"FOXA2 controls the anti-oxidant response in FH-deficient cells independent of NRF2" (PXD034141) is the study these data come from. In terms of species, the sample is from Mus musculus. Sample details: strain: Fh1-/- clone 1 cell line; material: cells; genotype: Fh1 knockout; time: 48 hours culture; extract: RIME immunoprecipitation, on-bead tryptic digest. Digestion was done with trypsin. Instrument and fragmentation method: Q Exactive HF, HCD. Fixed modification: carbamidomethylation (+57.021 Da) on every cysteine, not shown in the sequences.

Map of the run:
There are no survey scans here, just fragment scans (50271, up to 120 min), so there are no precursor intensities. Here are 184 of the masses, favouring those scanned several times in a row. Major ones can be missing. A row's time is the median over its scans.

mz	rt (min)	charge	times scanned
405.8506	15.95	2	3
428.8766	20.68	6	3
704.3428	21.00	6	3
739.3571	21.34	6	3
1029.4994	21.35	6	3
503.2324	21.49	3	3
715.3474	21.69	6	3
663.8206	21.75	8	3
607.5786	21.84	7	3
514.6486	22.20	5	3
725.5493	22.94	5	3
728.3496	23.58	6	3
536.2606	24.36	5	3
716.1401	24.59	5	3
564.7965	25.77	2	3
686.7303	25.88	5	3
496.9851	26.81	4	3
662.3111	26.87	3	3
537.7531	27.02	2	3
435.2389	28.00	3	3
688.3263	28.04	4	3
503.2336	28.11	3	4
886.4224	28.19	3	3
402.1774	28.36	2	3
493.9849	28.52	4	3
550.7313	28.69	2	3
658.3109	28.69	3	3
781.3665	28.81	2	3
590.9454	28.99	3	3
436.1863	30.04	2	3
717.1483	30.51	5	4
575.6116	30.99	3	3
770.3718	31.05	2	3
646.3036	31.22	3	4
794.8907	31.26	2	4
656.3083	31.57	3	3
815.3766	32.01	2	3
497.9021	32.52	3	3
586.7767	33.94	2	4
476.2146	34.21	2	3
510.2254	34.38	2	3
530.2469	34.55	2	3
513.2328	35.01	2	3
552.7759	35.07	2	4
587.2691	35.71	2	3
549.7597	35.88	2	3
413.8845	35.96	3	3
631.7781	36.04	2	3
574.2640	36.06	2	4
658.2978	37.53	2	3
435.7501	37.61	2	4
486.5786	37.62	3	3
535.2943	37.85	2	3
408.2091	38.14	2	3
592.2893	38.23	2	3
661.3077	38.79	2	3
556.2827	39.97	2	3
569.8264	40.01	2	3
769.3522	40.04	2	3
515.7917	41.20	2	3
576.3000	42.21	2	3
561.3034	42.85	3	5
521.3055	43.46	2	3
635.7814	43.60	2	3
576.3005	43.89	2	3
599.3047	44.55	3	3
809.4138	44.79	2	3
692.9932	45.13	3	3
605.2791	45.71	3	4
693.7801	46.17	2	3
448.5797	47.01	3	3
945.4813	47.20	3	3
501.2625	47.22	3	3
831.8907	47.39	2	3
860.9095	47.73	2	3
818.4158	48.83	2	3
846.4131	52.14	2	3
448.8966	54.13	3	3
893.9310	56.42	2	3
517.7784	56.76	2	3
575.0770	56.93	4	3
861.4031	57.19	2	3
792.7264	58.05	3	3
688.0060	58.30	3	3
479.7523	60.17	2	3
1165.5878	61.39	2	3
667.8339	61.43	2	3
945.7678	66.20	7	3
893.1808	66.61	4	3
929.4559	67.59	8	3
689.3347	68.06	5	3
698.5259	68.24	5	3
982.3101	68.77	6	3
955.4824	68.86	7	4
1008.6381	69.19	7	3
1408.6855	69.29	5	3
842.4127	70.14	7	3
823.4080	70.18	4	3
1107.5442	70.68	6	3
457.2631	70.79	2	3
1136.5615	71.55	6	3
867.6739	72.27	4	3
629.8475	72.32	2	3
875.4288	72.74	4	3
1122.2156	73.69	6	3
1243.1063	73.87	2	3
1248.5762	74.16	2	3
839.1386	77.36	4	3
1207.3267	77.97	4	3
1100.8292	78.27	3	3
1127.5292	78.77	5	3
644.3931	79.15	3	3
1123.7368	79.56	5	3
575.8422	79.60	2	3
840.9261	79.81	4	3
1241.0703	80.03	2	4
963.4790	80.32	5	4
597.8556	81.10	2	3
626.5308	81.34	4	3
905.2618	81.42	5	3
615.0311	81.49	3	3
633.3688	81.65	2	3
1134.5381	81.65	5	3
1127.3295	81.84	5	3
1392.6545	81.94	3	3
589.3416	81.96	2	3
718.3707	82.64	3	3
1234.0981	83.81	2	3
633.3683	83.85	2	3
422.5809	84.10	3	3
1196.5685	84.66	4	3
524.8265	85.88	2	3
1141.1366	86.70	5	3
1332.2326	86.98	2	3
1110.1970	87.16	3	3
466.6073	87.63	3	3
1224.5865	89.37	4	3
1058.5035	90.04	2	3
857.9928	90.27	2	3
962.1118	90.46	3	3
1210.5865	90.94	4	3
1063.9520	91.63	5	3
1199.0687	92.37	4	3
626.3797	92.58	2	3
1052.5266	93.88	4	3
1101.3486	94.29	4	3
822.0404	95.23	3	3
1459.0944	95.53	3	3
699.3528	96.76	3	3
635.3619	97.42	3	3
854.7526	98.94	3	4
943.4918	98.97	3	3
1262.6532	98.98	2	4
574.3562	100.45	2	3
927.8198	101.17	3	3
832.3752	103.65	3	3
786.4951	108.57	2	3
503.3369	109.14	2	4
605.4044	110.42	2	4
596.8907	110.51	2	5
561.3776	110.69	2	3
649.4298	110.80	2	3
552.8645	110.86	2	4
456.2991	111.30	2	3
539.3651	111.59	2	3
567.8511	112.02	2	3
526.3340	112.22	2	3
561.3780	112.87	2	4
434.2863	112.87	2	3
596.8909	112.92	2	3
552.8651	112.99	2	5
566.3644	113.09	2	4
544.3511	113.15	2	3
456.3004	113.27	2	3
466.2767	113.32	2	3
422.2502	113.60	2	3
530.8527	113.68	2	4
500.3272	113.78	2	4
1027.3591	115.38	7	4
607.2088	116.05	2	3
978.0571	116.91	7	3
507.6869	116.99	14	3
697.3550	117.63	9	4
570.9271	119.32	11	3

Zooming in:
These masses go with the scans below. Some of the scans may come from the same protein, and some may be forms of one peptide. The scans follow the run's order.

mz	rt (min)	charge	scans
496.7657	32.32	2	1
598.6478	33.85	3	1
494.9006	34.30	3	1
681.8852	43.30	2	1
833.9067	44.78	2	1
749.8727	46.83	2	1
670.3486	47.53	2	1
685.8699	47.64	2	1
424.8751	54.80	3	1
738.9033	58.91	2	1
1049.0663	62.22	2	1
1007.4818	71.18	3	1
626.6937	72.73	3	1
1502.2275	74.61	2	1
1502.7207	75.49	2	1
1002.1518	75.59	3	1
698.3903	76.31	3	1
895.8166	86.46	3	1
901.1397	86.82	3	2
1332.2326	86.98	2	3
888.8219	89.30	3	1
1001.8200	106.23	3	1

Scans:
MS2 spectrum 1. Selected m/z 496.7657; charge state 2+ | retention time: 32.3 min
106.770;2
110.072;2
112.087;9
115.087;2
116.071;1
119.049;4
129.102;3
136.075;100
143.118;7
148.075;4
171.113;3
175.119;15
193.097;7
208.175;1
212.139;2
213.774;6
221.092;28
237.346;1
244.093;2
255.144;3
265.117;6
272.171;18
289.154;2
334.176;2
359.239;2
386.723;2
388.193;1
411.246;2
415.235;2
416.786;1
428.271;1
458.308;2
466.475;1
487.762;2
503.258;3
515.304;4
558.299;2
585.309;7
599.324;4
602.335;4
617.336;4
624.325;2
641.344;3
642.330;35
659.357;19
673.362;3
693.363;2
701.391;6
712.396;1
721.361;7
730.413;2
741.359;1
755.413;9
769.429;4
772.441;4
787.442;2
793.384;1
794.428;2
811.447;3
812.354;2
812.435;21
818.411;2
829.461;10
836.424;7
Identified fragments: 136.075 imm Y | 642.330 y(6)-NH3 | 221.092 b(2) | 812.435 y(8)-NH3 | 659.357 y(6) | 272.171 y(2) | 175.119 y(1) | 829.461 y(8) | 755.413 y(7)-NH3 | 112.087 imm R-NH3 | 193.097 a(2) | 143.118 int(GL-CO) | 721.361 b(7) | 585.309 y(5)-NH3 | 772.441 y(7) | 602.335 y(5) | 515.304 y(4) | 171.113 int(GL) | 811.447 y(8)-H2O | 255.144 y(2)-NH3 | 641.344 y(6)-H2O | 818.411 b(8) | 487.762 precursor-H2O²⁺ | 334.176 b(3) | 693.363 a(7) | 411.246 y(3)-NH3 | 415.235 y(8)²⁺ | 386.723 y(7)²⁺ | 388.193 int(GSSR) | 428.271 y(3)
Sequence: YGLGSSRPR
Assignment confidence: 99%

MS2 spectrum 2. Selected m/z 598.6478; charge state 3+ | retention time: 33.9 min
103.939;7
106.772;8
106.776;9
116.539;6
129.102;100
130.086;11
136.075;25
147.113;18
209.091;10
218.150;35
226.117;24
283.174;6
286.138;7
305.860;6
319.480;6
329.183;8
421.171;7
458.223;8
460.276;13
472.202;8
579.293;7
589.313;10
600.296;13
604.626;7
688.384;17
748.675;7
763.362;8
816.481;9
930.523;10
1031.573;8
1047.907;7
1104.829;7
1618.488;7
Identified fragments: 129.102 y(1)-H2O | 218.150 y(2) | 136.075 imm Y | 226.117 b(2)-H2O | 147.113 y(1) | 688.384 y(6) | 600.296 b(6) | 460.276 y(4) | 130.086 y(1)-NH3 | 589.313 y(5) | 930.523 y(8) | 816.481 y(7) | 1031.573 y(9) | 763.362 b(7) | 329.183 y(3)-H2O | 458.223 b(4) | 286.138 int(VDA) | 421.171 int(DAAY)
Sequence: KDVDAAYTNKVELEAK
Assignment confidence: 99%

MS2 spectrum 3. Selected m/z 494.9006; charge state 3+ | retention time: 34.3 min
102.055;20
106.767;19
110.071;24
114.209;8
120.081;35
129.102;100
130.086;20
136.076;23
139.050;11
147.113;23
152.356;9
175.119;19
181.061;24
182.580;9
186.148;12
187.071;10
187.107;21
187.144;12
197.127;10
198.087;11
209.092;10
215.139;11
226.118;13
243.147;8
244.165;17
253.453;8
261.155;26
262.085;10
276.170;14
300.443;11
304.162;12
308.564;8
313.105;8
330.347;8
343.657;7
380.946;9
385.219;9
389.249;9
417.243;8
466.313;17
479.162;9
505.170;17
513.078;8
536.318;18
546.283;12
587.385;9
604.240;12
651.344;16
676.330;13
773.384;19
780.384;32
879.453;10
Identified fragments: 129.102 y(1)-H2O | 120.081 imm F | 780.384 y(6) | 261.155 y(2) | 147.113 y(1) | 102.055 imm E | 130.086 y(1)-NH3 | 536.318 y(4) | 505.170 b(4) | 651.344 y(5) | 604.240 b(5) | 198.087 b(2)-CH4SO | 262.085 b(2) | 879.453 y(7) | 389.249 y(3)
Sequence: NM[Oxidation]QDVVEDFKNK
Assignment confidence: 99%

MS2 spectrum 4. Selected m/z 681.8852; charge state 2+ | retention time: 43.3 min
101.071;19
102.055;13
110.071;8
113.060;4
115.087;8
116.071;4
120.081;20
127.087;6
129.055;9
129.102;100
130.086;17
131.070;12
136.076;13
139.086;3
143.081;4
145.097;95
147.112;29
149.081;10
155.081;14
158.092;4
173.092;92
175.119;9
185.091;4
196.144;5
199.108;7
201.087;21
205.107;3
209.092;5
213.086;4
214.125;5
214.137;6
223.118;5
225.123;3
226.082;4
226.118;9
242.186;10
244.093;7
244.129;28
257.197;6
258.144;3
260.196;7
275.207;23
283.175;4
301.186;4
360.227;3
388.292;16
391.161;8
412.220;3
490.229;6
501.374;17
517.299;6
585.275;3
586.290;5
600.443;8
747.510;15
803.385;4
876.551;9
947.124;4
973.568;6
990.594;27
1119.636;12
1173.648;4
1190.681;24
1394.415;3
Identified fragments: 129.102 y(1)-H2O | 145.097 a(2) | 173.092 b(2) | 147.112 y(1) | 244.129 b(3) | 990.594 y(8) | 1190.681 y(10) | 275.207 y(2) | 201.087 int(AE) | 120.081 imm F | 130.086 y(1)-NH3 | 501.374 y(4) | 388.292 y(3) | 747.510 y(6) | 155.081 b(2)-H2O | 102.055 imm E | 1119.636 y(9) | 242.186 int(LK) | 226.118 b(3)-H2O | 876.551 y(7) | 600.443 y(5) | 391.161 int(NEF) | 115.087 int(AA-CO) | 244.093 int(EN) | 490.229 int(NEFV) | 257.197 y(2)-H2O | 973.568 y(8)-NH3 | 143.081 int(AA) | 226.082 int(EN-H2O) | 1173.648 y(10)-NH3 | 360.227 int(FVL)
Sequence: TAAENEFVLLKK
Assignment confidence: 99%

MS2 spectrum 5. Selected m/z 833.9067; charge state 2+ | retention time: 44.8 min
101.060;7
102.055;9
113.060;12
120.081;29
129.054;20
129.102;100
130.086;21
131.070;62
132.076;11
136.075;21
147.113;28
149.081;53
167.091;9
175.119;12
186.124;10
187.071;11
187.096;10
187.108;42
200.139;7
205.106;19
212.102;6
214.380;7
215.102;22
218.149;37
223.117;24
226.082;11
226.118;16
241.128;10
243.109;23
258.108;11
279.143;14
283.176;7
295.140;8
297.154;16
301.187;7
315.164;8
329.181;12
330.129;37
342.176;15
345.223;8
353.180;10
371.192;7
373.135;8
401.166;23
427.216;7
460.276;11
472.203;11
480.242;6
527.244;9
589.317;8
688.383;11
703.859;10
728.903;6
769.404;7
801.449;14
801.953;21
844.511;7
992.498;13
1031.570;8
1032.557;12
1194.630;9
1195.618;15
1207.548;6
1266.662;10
Compared with scan 2, this peptide measures about 127.12 Da lighter. The peaks in common include scan 2's y(1), y(2), y(4), y(5) and y(6).
Identified fragments: 129.102 y(1)-H2O | 187.108 a(2) | 218.149 y(2) | 330.129 b(3) | 147.113 y(1) | 401.166 b(4) | 215.102 b(2) | 130.086 y(1)-NH3 | 136.075 imm Y | 1195.618 y(10) | 1032.557 y(9) | 329.181 y(3)-H2O | 472.203 b(5) | 460.276 y(4) | 688.383 y(6) | 258.108 int(DAA) | 1266.662 y(11) | 102.055 imm E | 589.317 y(5) | 200.139 y(2)-H2O | 1207.548 b(11)
Sequence: DVDAAYTN[Deamidated]KVELEAK
Assignment confidence: 95%

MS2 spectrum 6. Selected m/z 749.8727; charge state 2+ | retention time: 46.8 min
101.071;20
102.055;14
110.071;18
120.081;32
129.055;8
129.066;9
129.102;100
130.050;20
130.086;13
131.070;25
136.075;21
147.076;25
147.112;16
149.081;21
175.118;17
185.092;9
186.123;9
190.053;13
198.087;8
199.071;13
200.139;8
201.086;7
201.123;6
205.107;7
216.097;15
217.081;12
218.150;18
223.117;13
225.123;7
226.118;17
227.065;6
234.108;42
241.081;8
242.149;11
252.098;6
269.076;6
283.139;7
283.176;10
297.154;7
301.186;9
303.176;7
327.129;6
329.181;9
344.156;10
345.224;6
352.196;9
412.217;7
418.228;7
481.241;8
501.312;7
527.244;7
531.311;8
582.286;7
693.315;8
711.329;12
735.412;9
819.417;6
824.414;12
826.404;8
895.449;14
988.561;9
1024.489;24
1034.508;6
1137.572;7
Identified fragments: 234.108 y(2) | 147.076 y(1) | 1024.489 b(9) | 101.071 imm Q | 130.050 y(1)-NH3 | 110.071 imm H | 216.097 y(2)-H2O | 102.055 imm E | 895.449 b(8) | 824.414 b(7) | 217.081 y(2)-NH3 | 711.329 b(6) | 344.156 y(3)-H2O | 329.181 int(LQS) | 352.196 b(3) | 129.066 y(1)-H2O | 481.241 b(4) | 693.315 b(6)-H2O | 1137.572 b(10) | 582.286 b(5)
Sequence: TLHETELAELQSQ
Assignment confidence: 99%

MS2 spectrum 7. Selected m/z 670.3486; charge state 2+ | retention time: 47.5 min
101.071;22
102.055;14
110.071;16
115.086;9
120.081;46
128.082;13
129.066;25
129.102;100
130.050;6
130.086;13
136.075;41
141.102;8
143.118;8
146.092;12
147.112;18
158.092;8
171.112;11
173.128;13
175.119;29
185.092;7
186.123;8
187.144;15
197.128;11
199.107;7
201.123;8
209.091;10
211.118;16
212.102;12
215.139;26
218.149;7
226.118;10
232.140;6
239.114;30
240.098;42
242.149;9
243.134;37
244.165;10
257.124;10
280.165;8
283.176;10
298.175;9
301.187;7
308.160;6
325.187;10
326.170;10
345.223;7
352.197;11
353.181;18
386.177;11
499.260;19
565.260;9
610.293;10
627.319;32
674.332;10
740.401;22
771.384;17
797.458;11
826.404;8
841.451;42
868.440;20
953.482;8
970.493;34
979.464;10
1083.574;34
Identified fragments: 841.451 b(7) | 240.098 b(2)-NH3 | 1083.574 y(10) | 970.493 y(9) | 627.319 y(6) | 239.114 b(2)-H2O | 175.119 y(1) | 740.401 y(7) | 101.071 a(1) | 353.181 b(3)-NH3 | 102.055 imm E | 386.177 y(4) | 352.197 b(3)-H2O | 257.124 b(2) | 610.293 y(6)-NH3 | 158.092 y(1)-NH3 | 232.140 y(2)
Sequence: QQLETLQLD[Dehydrated]GGR
Assignment confidence: 85%
Other contenders: anything else (15%)

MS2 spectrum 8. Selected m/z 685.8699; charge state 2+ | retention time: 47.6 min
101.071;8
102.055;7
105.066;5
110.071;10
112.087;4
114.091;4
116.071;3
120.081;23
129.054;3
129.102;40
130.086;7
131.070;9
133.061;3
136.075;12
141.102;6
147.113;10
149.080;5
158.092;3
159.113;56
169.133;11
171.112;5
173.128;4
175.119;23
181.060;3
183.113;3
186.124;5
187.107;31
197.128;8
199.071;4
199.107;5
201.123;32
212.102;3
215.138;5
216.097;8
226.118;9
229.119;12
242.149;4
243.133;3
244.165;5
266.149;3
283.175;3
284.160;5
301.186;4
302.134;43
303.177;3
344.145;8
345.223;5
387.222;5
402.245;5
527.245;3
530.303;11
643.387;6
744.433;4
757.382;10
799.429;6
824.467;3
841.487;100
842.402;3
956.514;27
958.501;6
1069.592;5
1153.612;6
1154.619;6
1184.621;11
Identified fragments: 841.487 y(7) | 159.113 a(2) | 302.134 b(3) | 201.123 int(DI-CO) | 187.107 b(2) | 956.514 y(8) | 175.119 y(1) | 229.119 int(DI) | 1184.621 y(10) | 530.303 y(4) | 101.071 imm Q | 344.145 int(DID) | 197.128 int(TI-H2O) | 643.387 y(5) | 171.112 int(PT-CO) | 1069.592 y(9) | 199.107 int(PT) | 402.245 y(3) | 215.138 int(TI) | 744.433 y(6) | 242.149 int(IQ) | 112.087 imm R-NH3 | 824.467 y(7)-NH3 | 158.092 y(1)-NH3
Sequence: SVDIDPTIQQVR
Assignment confidence: 99%

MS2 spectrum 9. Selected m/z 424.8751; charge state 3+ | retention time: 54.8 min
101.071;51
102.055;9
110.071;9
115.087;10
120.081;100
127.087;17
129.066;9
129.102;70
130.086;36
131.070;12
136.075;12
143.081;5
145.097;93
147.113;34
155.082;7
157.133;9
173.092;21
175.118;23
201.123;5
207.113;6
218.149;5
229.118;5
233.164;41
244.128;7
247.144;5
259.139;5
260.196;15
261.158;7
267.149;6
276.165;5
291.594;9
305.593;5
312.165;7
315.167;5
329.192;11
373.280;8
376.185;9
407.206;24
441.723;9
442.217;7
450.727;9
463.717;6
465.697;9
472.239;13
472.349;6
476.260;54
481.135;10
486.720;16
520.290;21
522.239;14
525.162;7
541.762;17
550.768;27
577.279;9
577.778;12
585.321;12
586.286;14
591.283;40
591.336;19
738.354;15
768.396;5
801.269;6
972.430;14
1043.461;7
Compared with scan 4, this peptide measures about 90.15 Da lighter. Shared peaks include scan 4's b(2), b(3) and y(1).
Identified fragments: 120.081 imm F | 145.097 a(2) | 129.102 y(1)-H2O | 130.086 y(1)-NH3 | 147.113 y(1) | 550.768 y(9)²⁺ | 173.092 b(2) | 541.762 y(9)-H2O²⁺ | 260.196 y(2) | 586.286 y(10)²⁺ | 577.778 y(10)-NH3²⁺ | 115.087 int(AA-CO) | 441.723 y(7)-H2O²⁺ | 577.279 y(10)-H2O²⁺ | 450.727 y(7)²⁺ | 102.055 imm E | 373.280 y(3) | 244.128 b(3) | 442.217 y(7)-NH3²⁺ | 155.082 b(2)-H2O | 801.269 b(7) | 472.349 y(4) | 768.396 y(6)-H2O | 247.144 int(FV) | 143.081 int(AA)
Sequence: TAAENEFVLLK with a calcium ion in place of two protons (+37.947 Da); the site is not settled
Assignment confidence: 90%

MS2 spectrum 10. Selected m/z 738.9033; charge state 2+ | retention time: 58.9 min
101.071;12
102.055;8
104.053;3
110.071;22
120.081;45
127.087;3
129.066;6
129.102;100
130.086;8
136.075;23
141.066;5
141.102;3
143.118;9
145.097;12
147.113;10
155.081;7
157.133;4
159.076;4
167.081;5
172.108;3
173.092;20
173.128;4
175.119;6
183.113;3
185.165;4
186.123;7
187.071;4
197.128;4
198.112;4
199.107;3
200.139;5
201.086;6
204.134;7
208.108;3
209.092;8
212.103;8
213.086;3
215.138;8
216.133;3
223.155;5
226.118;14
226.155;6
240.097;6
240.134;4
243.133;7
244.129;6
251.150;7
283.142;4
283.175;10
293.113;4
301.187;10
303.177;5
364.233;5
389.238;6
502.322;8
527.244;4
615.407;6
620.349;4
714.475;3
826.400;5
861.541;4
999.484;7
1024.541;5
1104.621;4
Against scan 4, the neutral mass is about 114.04 Da heavier. The peaks in common include scan 4's b(2), b(3) and y(1). Moved by the same mass: that scan's y(2) to 389.238, y(3) to 502.322, y(4) to 615.407, y(5) to 714.475, y(6) to 861.541.
Identified fragments: 129.102 y(1)-H2O | 120.081 imm F | 173.092 b(2) | 226.118 b(3)-H2O | 145.097 a(2) | 147.113 y(1) | 102.055 imm E | 502.322 y(3) | 130.086 y(1)-NH3 | 155.081 b(2)-H2O | 244.129 b(3) | 389.238 y(2) | 615.407 y(4) | 861.541 y(6) | 1104.621 y(8) | 714.475 y(5) | 216.133 a(3)
Sequence: TAAENEFVLLK[Glutaryl]K
Assignment confidence: 90%

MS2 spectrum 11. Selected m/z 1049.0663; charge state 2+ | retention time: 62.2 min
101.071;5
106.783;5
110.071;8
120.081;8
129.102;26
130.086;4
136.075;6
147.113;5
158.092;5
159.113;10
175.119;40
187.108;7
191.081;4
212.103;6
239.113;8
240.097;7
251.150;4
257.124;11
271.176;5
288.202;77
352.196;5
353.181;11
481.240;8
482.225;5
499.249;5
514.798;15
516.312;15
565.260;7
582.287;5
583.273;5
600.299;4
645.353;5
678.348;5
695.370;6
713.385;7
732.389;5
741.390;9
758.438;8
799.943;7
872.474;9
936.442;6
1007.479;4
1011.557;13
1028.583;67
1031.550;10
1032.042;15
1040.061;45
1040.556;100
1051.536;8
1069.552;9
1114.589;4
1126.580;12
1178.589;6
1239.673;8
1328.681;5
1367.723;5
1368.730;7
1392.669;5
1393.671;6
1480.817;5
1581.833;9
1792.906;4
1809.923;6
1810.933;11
Identified fragments: 1040.556 precursor-NH3²⁺ | 288.202 y(2) | 1028.583 y(9) | 1040.061 precursor-H2O²⁺ | 175.119 y(1) | 516.312 y(4) | 514.798 y(9)²⁺ | 1011.557 y(9)-NH3 | 1126.580 b(10) | 353.181 b(3)-NH3 | 1810.933 b(16) 13C | 257.124 b(2) | 1581.833 b(14) | 1069.552 b(9) | 1239.673 y(11)-NH3 | 758.438 y(6) | 1051.536 b(9)-H2O | 239.113 b(2)-H2O | 481.240 b(4)-H2O | 240.097 b(2)-NH3 | 799.943 y(14)²⁺ | 713.385 b(6) | 1368.730 y(12)-NH3 13C | 1809.923 b(16) | 695.370 b(6)-H2O | 352.196 b(3)-H2O | 101.071 a(1) | 482.225 b(4)-NH3 | 583.273 b(5)-NH3 | 158.092 y(1)-NH3 | 645.353 y(5) | 271.176 y(2)-NH3 | 582.287 b(5)-H2O | 1480.817 y(13)-NH3 | 499.249 b(4) | 1367.723 y(12)-NH3 | 1792.906 b(16)-NH3 | 600.299 b(5)
Sequence: QQLETLQLDGGRLEVELR
Assignment confidence: 99%

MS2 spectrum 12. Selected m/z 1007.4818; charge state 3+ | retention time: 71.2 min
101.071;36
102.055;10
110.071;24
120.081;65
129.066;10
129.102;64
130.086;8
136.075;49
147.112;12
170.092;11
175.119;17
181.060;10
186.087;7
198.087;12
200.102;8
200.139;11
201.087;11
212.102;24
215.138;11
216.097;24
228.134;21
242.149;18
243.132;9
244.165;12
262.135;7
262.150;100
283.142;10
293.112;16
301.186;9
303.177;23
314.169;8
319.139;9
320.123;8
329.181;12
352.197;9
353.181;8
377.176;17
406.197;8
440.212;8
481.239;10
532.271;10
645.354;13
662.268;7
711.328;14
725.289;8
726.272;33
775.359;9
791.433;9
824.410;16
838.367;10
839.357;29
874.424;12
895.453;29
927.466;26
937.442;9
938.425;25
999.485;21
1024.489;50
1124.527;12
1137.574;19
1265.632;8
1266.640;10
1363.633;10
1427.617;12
Against scan 6, the neutral mass is about 1521.69 Da heavier. Recurring here: scan 6's b(3), b(4), b(6), b(7), b(8), b(9) and b(10).
Identified fragments: 262.150 y(2) | 1024.489 b(9) | 101.071 imm Q | 726.272 y(6) | 839.357 y(7) | 895.453 b(8) | 938.425 y(8) | 110.071 imm H | 1137.574 b(10) | 377.176 y(3) | 175.119 y(1) | 824.410 b(7) | 711.328 b(6) | 329.181 int(LQS) | 1427.617 y(13) | 874.424 y(8)-CH4SO | 1124.527 y(10) | 215.138 b(2) | 102.055 imm E | 1363.633 y(13)-CH4SO | 481.239 b(4) | 1266.640 b(11) 13C | 775.359 y(7)-CH4SO | 352.197 b(3) | 1265.632 b(11) | 314.169 int(ELA) | 320.123 y(5)²⁺ | 662.268 y(6)-CH4SO
Sequence: TLHETELAELQSQISDTSVVLSM[Oxidation]DN[Deamidated]SR
Assignment confidence: 99%

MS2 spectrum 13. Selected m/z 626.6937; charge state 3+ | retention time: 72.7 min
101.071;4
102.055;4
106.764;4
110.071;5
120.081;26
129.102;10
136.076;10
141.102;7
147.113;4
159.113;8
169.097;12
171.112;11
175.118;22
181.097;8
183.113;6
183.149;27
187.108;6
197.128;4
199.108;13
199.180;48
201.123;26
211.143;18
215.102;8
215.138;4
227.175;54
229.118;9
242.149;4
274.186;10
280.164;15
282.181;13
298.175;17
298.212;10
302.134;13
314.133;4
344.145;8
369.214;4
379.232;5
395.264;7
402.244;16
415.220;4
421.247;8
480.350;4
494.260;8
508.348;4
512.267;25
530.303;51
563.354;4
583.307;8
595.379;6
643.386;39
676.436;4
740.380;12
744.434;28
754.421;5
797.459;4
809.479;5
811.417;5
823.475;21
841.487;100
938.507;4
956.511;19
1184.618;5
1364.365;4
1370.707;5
Relative to scan 8, this peptide measures about 507.33 Da heavier. Recurring here: scan 8's y(1), y(3), y(4), y(5), y(6), y(7), y(8) and y(10). Moved by the same mass: scan 8's b(3) to 809.479 (b(8) here).
Identified fragments: 841.487 y(7) | 227.175 b(2) | 530.303 y(4) | 199.180 a(2) | 643.386 y(5) | 744.434 y(6) | 183.149 int(PL-CO) | 201.123 int(LS) | 512.267 int(PLSVD) | 175.118 y(1) | 823.475 y(7)-H2O | 956.511 y(8) | 211.143 int(PL) | 298.175 int(PLS) | 402.244 y(3) | 280.164 int(PLS-H2O) | 199.108 int(PT) | 302.134 int(SVD) | 282.181 int(LAP) | 169.097 int(AP) | 171.112 int(PT-CO) | 298.212 b(3) | 274.186 y(2) | 229.118 int(DI) | 181.097 int(PT-H2O) | 421.247 y(7)²⁺ | 215.102 int(VD) | 344.145 int(DID) | 159.113 int(SV-CO) | 395.264 b(4) | 141.102 int(AP-CO) | 183.113 int(LS-H2O) | 595.379 b(6) | 187.108 int(SV) | 809.479 b(8) | 1184.618 y(10) | 314.133 int(DPT) | 215.138 int(TI) | 197.128 int(TI-H2O) | 369.214 int(APLS) | 938.507 y(8)-H2O | 242.149 int(IQ) | 101.071 imm Q | 508.348 b(5) | 415.220 int(LSVD) | 480.350 a(5) | 676.436 b(7)-H2O
Sequence: LLAPLSVDIDPTIQQVR
Assignment confidence: 99%

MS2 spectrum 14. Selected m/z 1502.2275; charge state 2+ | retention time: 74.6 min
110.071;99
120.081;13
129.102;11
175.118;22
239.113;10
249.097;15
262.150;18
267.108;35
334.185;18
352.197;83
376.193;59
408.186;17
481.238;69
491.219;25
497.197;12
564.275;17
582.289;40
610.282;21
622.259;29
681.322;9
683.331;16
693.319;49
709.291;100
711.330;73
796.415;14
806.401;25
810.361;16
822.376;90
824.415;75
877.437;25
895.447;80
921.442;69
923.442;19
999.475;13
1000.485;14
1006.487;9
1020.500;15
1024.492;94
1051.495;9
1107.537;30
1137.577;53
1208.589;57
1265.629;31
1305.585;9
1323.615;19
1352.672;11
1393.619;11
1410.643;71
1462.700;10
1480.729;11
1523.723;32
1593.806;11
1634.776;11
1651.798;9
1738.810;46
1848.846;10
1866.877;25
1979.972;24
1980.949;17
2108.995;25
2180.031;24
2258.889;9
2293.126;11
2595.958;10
Against scan 6, this peptide measures about 1504.71 Da heavier. Shared peaks include scan 6's b(3), b(4), b(5), b(6), b(7), b(8), b(9) and b(10). Moved by the same mass: that scan's y(1) to 1651.798 (y(15) here), y(2) to 1738.810 (y(16) here).
Identified fragments: 709.291 y(6) | 110.071 imm H | 1024.492 b(9) | 822.376 y(7) | 352.197 b(3) | 895.447 b(8) | 824.415 b(7) | 711.330 b(6) | 1410.643 y(13) | 921.442 y(8) | 481.238 b(4) | 376.193 y(3) | 1208.589 y(11) | 1137.577 b(10) | 693.319 b(6)-H2O | 1738.810 y(16) | 582.289 b(5) | 267.108 int(HE) | 1523.723 y(14) | 1265.629 b(11) | 1107.537 y(10) | 622.259 y(5) | 1866.877 y(17) | 877.437 b(8)-H2O | 491.219 y(4) | 2108.995 y(19) | 806.401 b(7)-H2O | 2180.031 y(20) | 1979.972 y(18) | 175.118 y(1) | 1323.615 y(12) | 334.185 b(3)-H2O | 262.150 y(2) | 564.275 b(5)-H2O | 683.331 a(6) | 249.097 int(HE-H2O) | 1020.500 y(9) | 796.415 a(7) | 497.197 int(HETE) | 1480.729 b(13) | 2293.126 y(21) | 1393.619 y(13)-NH3 | 1593.806 b(14) | 1352.672 b(12) | 1634.776 y(15)-NH3 | 239.113 int(HE-CO) | 1462.700 b(13)-H2O | 1006.487 b(9)-H2O | 1651.798 y(15)
Sequence: TLHETELAELQSQISDTSVVLSMDNSR
Assignment confidence: 99%

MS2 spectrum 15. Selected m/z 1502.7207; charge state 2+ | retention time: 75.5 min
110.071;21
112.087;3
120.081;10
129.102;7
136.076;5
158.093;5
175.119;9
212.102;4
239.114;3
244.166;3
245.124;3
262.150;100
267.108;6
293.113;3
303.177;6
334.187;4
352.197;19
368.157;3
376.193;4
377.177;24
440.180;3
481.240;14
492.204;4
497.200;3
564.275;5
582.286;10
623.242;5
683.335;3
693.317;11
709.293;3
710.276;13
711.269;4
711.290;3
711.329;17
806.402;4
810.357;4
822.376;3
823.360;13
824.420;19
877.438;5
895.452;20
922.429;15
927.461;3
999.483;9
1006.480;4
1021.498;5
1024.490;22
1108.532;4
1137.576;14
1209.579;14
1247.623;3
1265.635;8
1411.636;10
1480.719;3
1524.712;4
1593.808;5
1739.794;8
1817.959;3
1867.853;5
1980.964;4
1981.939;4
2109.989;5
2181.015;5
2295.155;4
Against scan 14, this peptide measures about 0.99 Da heavier. Shared peaks include that scan's b(8), b(9), b(10), b(11), b(13), b(14), y(1) and y(2). Moved by the same mass: that scan's y(3) to 377.177, y(4) to 492.204, y(5) to 623.242, y(6) to 710.276, y(7) to 823.360.
Identified fragments: 262.150 y(2) | 377.177 y(3) | 1024.490 b(9) | 110.071 imm H | 895.452 b(8) | 352.197 b(3) | 824.420 b(7) | 711.329 b(6) | 922.429 y(8) | 1137.576 b(10) | 481.240 b(4) | 1209.579 y(11) | 710.276 y(6) | 823.360 y(7) | 693.317 b(6)-H2O | 582.286 b(5) | 1411.636 y(13) | 175.119 y(1) | 1265.635 b(11) | 1739.794 y(16) | 267.108 int(HE) | 877.438 b(8)-H2O | 564.275 b(5)-H2O | 2109.989 y(19) | 1021.498 y(9) | 158.093 y(1)-NH3 | 1593.808 b(14) | 1867.853 y(17) | 2181.015 y(20) | 623.242 y(5) | 1524.712 y(14) | 492.204 y(4) | 1108.532 y(10) | 806.402 b(7)-H2O | 2295.155 b(21) | 334.187 b(3)-H2O | 1980.964 y(18) | 1006.480 b(9)-H2O | 112.087 imm R-NH3 | 245.124 y(2)-NH3 | 368.157 int(HET) | 1247.623 b(11)-H2O | 1480.719 b(13) | 497.200 int(HETE) | 683.335 a(6) | 239.114 int(HE-CO)
Sequence: TLHETELAELQSQISDTSVVLSMDN[Deamidated]SR
Assignment confidence: 99%

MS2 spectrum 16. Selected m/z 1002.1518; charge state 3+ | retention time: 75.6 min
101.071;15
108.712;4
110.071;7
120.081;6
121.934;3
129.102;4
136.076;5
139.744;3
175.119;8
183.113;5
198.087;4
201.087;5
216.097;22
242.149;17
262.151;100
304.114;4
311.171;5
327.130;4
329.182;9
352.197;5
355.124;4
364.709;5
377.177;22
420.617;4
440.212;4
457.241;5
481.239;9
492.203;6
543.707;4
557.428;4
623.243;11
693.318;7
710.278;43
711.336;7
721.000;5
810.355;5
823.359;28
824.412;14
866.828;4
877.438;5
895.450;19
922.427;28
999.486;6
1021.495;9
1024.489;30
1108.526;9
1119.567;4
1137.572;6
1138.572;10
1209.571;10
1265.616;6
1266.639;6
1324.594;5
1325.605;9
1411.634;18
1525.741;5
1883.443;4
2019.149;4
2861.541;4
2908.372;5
The same neutral mass as scan 15, in a different charge state and at about the same time. Shared peaks include that scan's y(5), y(6), y(7), y(8), y(9), y(10), y(11) and y(13).
Identified fragments: 262.151 y(2) | 710.278 y(6) | 1024.489 b(9) | 922.427 y(8) | 823.359 y(7) | 216.097 int(QS) | 377.177 y(3) | 895.450 b(8) | 1411.634 y(13) | 242.149 int(LQ) | 101.071 imm Q | 824.412 b(7) | 623.243 y(5) | 1209.571 y(11) | 1021.495 y(9) | 329.182 int(LQS) | 1108.526 y(10) | 481.239 b(4) | 175.119 y(1) | 110.071 imm H | 693.318 b(6)-H2O | 1137.572 b(10) | 492.203 y(4) | 311.171 int(LQS-H2O) | 201.087 int(AE) | 1324.594 y(12) | 877.438 b(8)-H2O | 352.197 b(3) | 457.241 int(LQSQ) | 198.087 int(QS-H2O) | 1119.567 b(10)-H2O | 304.114 int(SDT)
Sequence: TLHETELAELQSQISDTSVVLSMDN[Deamidated]SR
Assignment confidence: 99%

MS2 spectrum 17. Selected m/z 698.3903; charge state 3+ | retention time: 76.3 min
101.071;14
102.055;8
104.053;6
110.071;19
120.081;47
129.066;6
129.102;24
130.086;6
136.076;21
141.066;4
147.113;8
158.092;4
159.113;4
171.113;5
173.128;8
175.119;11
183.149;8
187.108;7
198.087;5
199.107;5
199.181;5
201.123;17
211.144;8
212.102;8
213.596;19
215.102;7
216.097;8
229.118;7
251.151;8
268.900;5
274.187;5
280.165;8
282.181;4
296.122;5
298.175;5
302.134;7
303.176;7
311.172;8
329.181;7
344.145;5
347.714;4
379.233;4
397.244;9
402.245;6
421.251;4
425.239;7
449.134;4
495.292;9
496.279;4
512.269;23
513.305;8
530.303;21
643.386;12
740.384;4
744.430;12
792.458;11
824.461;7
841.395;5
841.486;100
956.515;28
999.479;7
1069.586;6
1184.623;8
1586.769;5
Against scan 13, this peptide measures about 215.09 Da heavier. The peaks in common include that scan's y(3), y(4), y(5), y(6), y(7), y(7)²⁺, y(8) and y(10). Shifted by that mass: scan 13's b(3) to 513.305 (b(5) here).
Identified fragments: 841.486 y(7) | 956.515 y(8) | 512.269 int(PLSVD) | 530.303 y(4) | 201.123 int(SL) | 101.071 a(1) | 643.386 y(5) | 744.430 y(6) | 175.119 y(1) | 792.458 b(8)-H2O | 495.292 b(5)-H2O | 397.244 int(PLSV) | 211.144 int(PL) | 513.305 b(5) | 173.128 int(SL-CO) | 216.097 b(2) | 280.165 int(PLS-H2O) | 311.172 b(3)-H2O | 1184.623 y(10) | 183.149 int(PL-CO) | 824.461 y(7)-NH3 | 229.118 int(DI) | 302.134 int(SVD) | 187.108 int(SV) | 425.239 b(4)-NH3 | 215.102 int(VD) | 329.181 b(3) | 402.245 y(3) | 344.145 int(DID) | 171.113 int(PT-CO) | 274.187 y(2) | 199.107 int(PT) | 298.175 int(PLS) | 198.087 b(2)-H2O | 282.181 int(LAP) | 158.092 y(1)-NH3 | 496.279 b(5)-NH3 | 159.113 int(SV-CO) | 421.251 y(7)²⁺
Sequence: QSLLAPLSVDIDPTIQQVR
Assignment confidence: 99%

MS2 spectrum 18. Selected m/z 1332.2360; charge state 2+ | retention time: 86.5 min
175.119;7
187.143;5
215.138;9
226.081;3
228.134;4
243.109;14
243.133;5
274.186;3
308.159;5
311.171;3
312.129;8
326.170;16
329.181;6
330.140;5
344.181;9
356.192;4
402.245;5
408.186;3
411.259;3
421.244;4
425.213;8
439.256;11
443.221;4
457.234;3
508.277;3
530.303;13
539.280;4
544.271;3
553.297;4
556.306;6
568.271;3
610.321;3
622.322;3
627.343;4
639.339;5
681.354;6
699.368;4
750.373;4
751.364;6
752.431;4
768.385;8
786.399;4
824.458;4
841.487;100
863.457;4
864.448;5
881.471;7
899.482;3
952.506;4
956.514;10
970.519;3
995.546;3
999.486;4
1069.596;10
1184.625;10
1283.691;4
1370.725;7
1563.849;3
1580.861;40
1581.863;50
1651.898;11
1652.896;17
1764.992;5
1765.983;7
Compared with scan 17, this peptide measures about 570.31 Da heavier. The peaks in common include that scan's y(1), y(2), y(3), y(4), y(7), y(8) and y(10). Shifted by that mass: scan 17's b(2) to 786.399 (b(7) here), b(3) to 899.482 (b(8) here).
Identified fragments: 841.487 y(7) | 1581.863 y(14) 13C | 1580.861 y(14) | 1652.896 y(15) 13C | 326.170 b(3)-H2O | 243.109 int(NQ) | 530.303 y(4) | 1651.898 y(15) | 439.256 b(4)-H2O | 956.514 y(8) | 1184.625 y(10) | 1069.596 y(9) | 215.138 a(2) | 344.181 b(3) | 768.385 b(7)-H2O | 312.129 int(NQS-H2O) | 881.471 b(8)-H2O | 175.119 y(1) | 1765.983 y(16) 13C | 1370.725 y(12) | 329.181 int(TIN) | 681.354 b(6)-H2O | 243.133 b(2) | 330.140 int(NQS) | 402.245 y(3) | 1764.992 y(16) | 824.458 y(7)-NH3 | 1283.691 y(11) | 356.192 int(INQ) | 786.399 b(7) | 553.297 b(5)-H2O | 699.368 b(6) | 228.134 int(IN) | 443.221 int(INQS) | 311.171 int(TIN-H2O) | 899.482 b(8) | 274.186 y(2) | 995.546 b(9)-NH3
Sequence: EITINQSLLAPLSVDIDPTIQQVR
Assignment confidence: 99%

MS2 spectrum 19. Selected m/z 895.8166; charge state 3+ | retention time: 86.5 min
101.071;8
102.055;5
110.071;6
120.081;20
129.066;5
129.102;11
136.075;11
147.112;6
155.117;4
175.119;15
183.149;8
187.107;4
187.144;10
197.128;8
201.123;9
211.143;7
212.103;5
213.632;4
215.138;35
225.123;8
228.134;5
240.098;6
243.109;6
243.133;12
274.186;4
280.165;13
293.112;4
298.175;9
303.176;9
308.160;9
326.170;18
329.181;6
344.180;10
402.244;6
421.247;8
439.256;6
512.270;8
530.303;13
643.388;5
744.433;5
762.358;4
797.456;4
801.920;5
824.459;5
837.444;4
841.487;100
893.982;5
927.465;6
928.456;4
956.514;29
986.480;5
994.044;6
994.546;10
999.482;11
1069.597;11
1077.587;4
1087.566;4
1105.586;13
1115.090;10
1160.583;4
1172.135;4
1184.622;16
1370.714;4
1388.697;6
Identified fragments: no assignments
Sequence: no reliable match

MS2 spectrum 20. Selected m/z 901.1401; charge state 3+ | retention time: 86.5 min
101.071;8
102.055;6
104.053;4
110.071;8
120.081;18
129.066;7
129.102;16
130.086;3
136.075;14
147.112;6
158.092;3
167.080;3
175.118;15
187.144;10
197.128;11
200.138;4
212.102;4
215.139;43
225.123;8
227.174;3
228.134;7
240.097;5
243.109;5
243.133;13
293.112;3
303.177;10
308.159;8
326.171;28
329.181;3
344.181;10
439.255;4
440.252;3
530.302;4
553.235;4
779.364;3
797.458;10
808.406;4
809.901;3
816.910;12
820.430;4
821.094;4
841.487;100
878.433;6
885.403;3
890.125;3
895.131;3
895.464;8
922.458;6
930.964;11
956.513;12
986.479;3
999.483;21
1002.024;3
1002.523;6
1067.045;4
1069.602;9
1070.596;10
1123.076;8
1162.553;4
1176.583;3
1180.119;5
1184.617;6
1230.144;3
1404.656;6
Identified fragments: 841.487 y(7) | 215.139 a(2) | 326.171 b(3)-H2O | 175.118 y(1) | 243.133 b(2) | 956.513 y(8) | 344.181 b(3) | 1070.596 y(9) 13C | 1069.602 y(9) | 1123.076 y(20)²⁺ | 101.071 imm Q | 895.464 precursor-NH3³⁺ | 225.123 b(2)-H2O | 228.134 int(IN) | 1002.523 y(18)²⁺ 13C | 102.055 a(1) | 243.109 int(NQ) | 439.255 b(4)-H2O | 200.138 int(IN-CO) | 530.302 y(4) | 820.430 y(22)³⁺ | 809.901 y(14)²⁺ | 158.092 y(1)-NH3 | 329.181 int(TIN) | 227.174 int(LL) | 895.131 precursor-H2O³⁺ | 1230.144 y(22)²⁺ | 1002.024 y(18)²⁺ | 440.252 int(PTIQ)
Sequence: EITINQSLLAPLSVDIDPTIQQVR with a calcium ion in place of two protons (+37.947 Da); the site is not settled
Assignment confidence: 40%
Other contenders: anything else (60%)

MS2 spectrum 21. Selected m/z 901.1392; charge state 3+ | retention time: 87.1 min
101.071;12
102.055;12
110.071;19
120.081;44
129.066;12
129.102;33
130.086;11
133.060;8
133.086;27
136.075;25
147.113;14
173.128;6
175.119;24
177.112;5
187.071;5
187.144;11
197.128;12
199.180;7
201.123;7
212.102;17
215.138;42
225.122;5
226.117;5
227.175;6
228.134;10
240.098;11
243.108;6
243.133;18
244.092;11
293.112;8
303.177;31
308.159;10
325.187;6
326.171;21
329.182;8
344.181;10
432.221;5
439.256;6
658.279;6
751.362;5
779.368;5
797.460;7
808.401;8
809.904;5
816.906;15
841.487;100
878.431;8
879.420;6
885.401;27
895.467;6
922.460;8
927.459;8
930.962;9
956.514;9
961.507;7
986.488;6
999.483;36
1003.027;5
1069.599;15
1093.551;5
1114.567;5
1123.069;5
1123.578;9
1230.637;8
Identified fragments: 841.487 y(7) | 215.138 a(2) | 175.119 y(1) | 326.171 b(3)-H2O | 243.133 b(2) | 1069.599 y(9) | 101.071 imm Q | 102.055 a(1) | 344.181 b(3) | 956.514 y(8) | 1123.578 y(20)²⁺ 13C | 329.182 int(TIN) | 439.256 b(4)-H2O | 895.467 precursor-NH3³⁺ | 1114.567 y(20)-NH3²⁺ | 225.122 b(2)-H2O | 809.904 y(14)²⁺ | 1123.069 y(20)²⁺
Sequence: EITINQSLLAPLSVDIDPTIQQVR and a calcium ion in place of two protons (+37.947 Da), position not fixed by the fragments
Assignment confidence: 40%
Other contenders: anything else (60%)

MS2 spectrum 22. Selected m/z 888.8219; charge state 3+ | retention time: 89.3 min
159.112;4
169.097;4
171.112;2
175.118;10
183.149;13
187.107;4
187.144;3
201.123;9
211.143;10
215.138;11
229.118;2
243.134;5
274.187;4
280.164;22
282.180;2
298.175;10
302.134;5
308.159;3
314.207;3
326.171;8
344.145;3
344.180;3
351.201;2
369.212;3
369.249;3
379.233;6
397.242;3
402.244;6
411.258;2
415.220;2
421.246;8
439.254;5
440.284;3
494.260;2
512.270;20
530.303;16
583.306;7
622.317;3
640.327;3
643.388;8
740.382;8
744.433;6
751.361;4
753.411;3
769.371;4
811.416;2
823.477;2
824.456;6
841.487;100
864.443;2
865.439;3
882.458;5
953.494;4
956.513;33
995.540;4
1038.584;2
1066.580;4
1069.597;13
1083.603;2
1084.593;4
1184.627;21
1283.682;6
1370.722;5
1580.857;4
Compared with scan 18, the neutral mass is about 0.99 Da heavier. The peaks in common include that scan's y(4), y(7), y(8), y(9), y(10), y(11), y(12) and y(14).
Identified fragments: 841.487 y(7) | 956.513 y(8) | 280.164 int(PLS-H2O) | 1184.627 y(10) | 512.270 int(PLSVD) | 530.303 y(4) | 1069.597 y(9) | 183.149 int(PL-CO) | 215.138 a(2) | 211.143 int(PL) | 298.175 int(PLS) | 175.118 y(1) | 201.123 int(SL) | 643.388 y(5) | 326.171 b(3)-H2O | 421.246 y(7)²⁺ | 1283.682 y(11) | 402.244 y(3) | 744.433 y(6) | 824.456 y(7)-NH3 | 882.458 b(8)-H2O | 243.134 b(2) | 1370.722 y(12) | 439.254 b(4)-H2O | 302.134 int(SVD) | 1066.580 b(10)-H2O | 187.107 int(SV) | 1580.857 y(14) | 169.097 int(AP) | 274.187 y(2) | 995.540 b(9)-H2O | 769.371 b(7)-H2O | 159.112 int(SV-CO) | 1084.593 b(10) | 344.180 b(3) | 397.242 int(PLSV) | 344.145 int(DID) | 314.207 int(SLL) | 369.212 int(APLS) | 823.477 y(7)-H2O | 229.118 int(IN[Deamidated]) | 415.220 int(LSVD) | 282.180 int(LAP)
Sequence: EITIN[Deamidated]QSLLAPLSVDIDPTIQQVR
Assignment confidence: 80%
Other contenders: EITINQ[Deamidated]SLLAPLSVDIDPTIQQVR (15%)
The peaks do not settle the modification site.

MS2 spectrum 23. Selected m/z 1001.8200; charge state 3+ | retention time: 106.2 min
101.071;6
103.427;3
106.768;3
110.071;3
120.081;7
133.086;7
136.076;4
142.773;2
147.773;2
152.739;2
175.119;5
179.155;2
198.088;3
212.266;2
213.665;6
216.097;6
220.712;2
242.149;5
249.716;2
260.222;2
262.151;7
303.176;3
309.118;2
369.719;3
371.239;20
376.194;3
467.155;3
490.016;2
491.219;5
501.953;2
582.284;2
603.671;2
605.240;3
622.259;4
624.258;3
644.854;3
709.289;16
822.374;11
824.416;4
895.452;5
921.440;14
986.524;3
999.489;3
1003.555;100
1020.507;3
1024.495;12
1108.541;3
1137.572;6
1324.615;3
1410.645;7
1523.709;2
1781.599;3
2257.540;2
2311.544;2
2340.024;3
The same neutral mass as scan 14, in a different charge state, but 32 min later. The peaks in common include that scan's y(4), y(5), y(6), y(7), y(8), y(9), y(13) and y(14).
Identified fragments: 709.289 y(6) | 921.440 y(8) | 1024.495 b(9) | 822.374 y(7) | 262.151 y(2) | 1410.645 y(13) | 101.071 imm Q | 1137.572 b(10) | 491.219 y(4) | 895.452 b(8) | 175.119 y(1) | 622.259 y(5) | 824.416 b(7) | 110.071 imm H | 376.194 y(3) | 1020.507 y(9) | 605.240 y(5)-NH3 | 1523.709 y(14) | 582.284 b(5)
Sequence: TLHETELAELQSQISDTSVVLSMDNSR
Assignment confidence: 99%

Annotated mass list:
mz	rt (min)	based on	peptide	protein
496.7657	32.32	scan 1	YGLGSSRPR	Krt7 (or a close relative)
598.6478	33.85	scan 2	KDVDAAYTNKVELEAK	Krt7 (or a close relative)
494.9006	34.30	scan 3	NM[Oxidation]QDVVEDFKNK	Krt7 (or a close relative)
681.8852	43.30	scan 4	TAAENEFVLLKK	Krt7 (or a close relative)
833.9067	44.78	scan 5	DVDAAYTN[Deamidated]KVELEAK	Krt7 (or a close relative)
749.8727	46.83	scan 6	TLHETELAELQSQ	Krt7 (or a close relative)
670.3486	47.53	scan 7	QQLETLQLD[Dehydrated]GGR	Krt7 (or a close relative)
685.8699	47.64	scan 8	SVDIDPTIQQVR	Krt7 (or a close relative)
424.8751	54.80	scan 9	TAAENEFVLLK, carrying a calcium ion in place of two protons (+37.947 Da) at an undetermined site	Krt7 (or a close relative)
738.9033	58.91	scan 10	TAAENEFVLLK[Glutaryl]K	Krt7 (or a close relative)
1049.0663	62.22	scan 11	QQLETLQLDGGRLEVELR	Krt7 (or a close relative)
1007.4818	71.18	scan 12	TLHETELAELQSQISDTSVVLSM[Oxidation]DN[Deamidated]SR	Krt7 (or a close relative)
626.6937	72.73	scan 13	LLAPLSVDIDPTIQQVR	Krt7 (or a close relative)
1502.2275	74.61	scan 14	TLHETELAELQSQISDTSVVLSMDNSR	Krt7 (or a close relative)
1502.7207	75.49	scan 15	TLHETELAELQSQISDTSVVLSMDN[Deamidated]SR	Krt7 (or a close relative)
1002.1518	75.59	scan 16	TLHETELAELQSQISDTSVVLSMDN[Deamidated]SR	Krt7 (or a close relative)
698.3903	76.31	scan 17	QSLLAPLSVDIDPTIQQVR	Krt7 (or a close relative)
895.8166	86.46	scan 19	unknown	-
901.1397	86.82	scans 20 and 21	EITINQSLLAPLSVDIDPTIQQVR, carrying a calcium ion in place of two protons (+37.947 Da) at an undetermined site (only a guess)	Krt7 (or a close relative), if the peptide is right
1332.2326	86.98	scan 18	EITINQSLLAPLSVDIDPTIQQVR	Krt7 (or a close relative)
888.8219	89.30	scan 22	EITIN[Deamidated]QSLLAPLSVDIDPTIQQVR (site uncertain)	Krt7 (or a close relative)
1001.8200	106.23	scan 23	TLHETELAELQSQISDTSVVLSMDNSR	Krt7 (or a close relative)

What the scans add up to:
- Scans 1, 2, 3, 4, 5, 6, 7, 8, 9, 10, 11, 12, 13, 14, 15, 16, 17, 18, 22 and 23: 14 peptides of Keratin, type II cytoskeletal 7 (Krt7, Q9DCV7). These scans cover residues 34-42, 59-82, 144-173, 182-208 and 221-247 of its 457 residues. 2 of the peptides could also come from a close relative. Scans 20 and 21 may belong here too.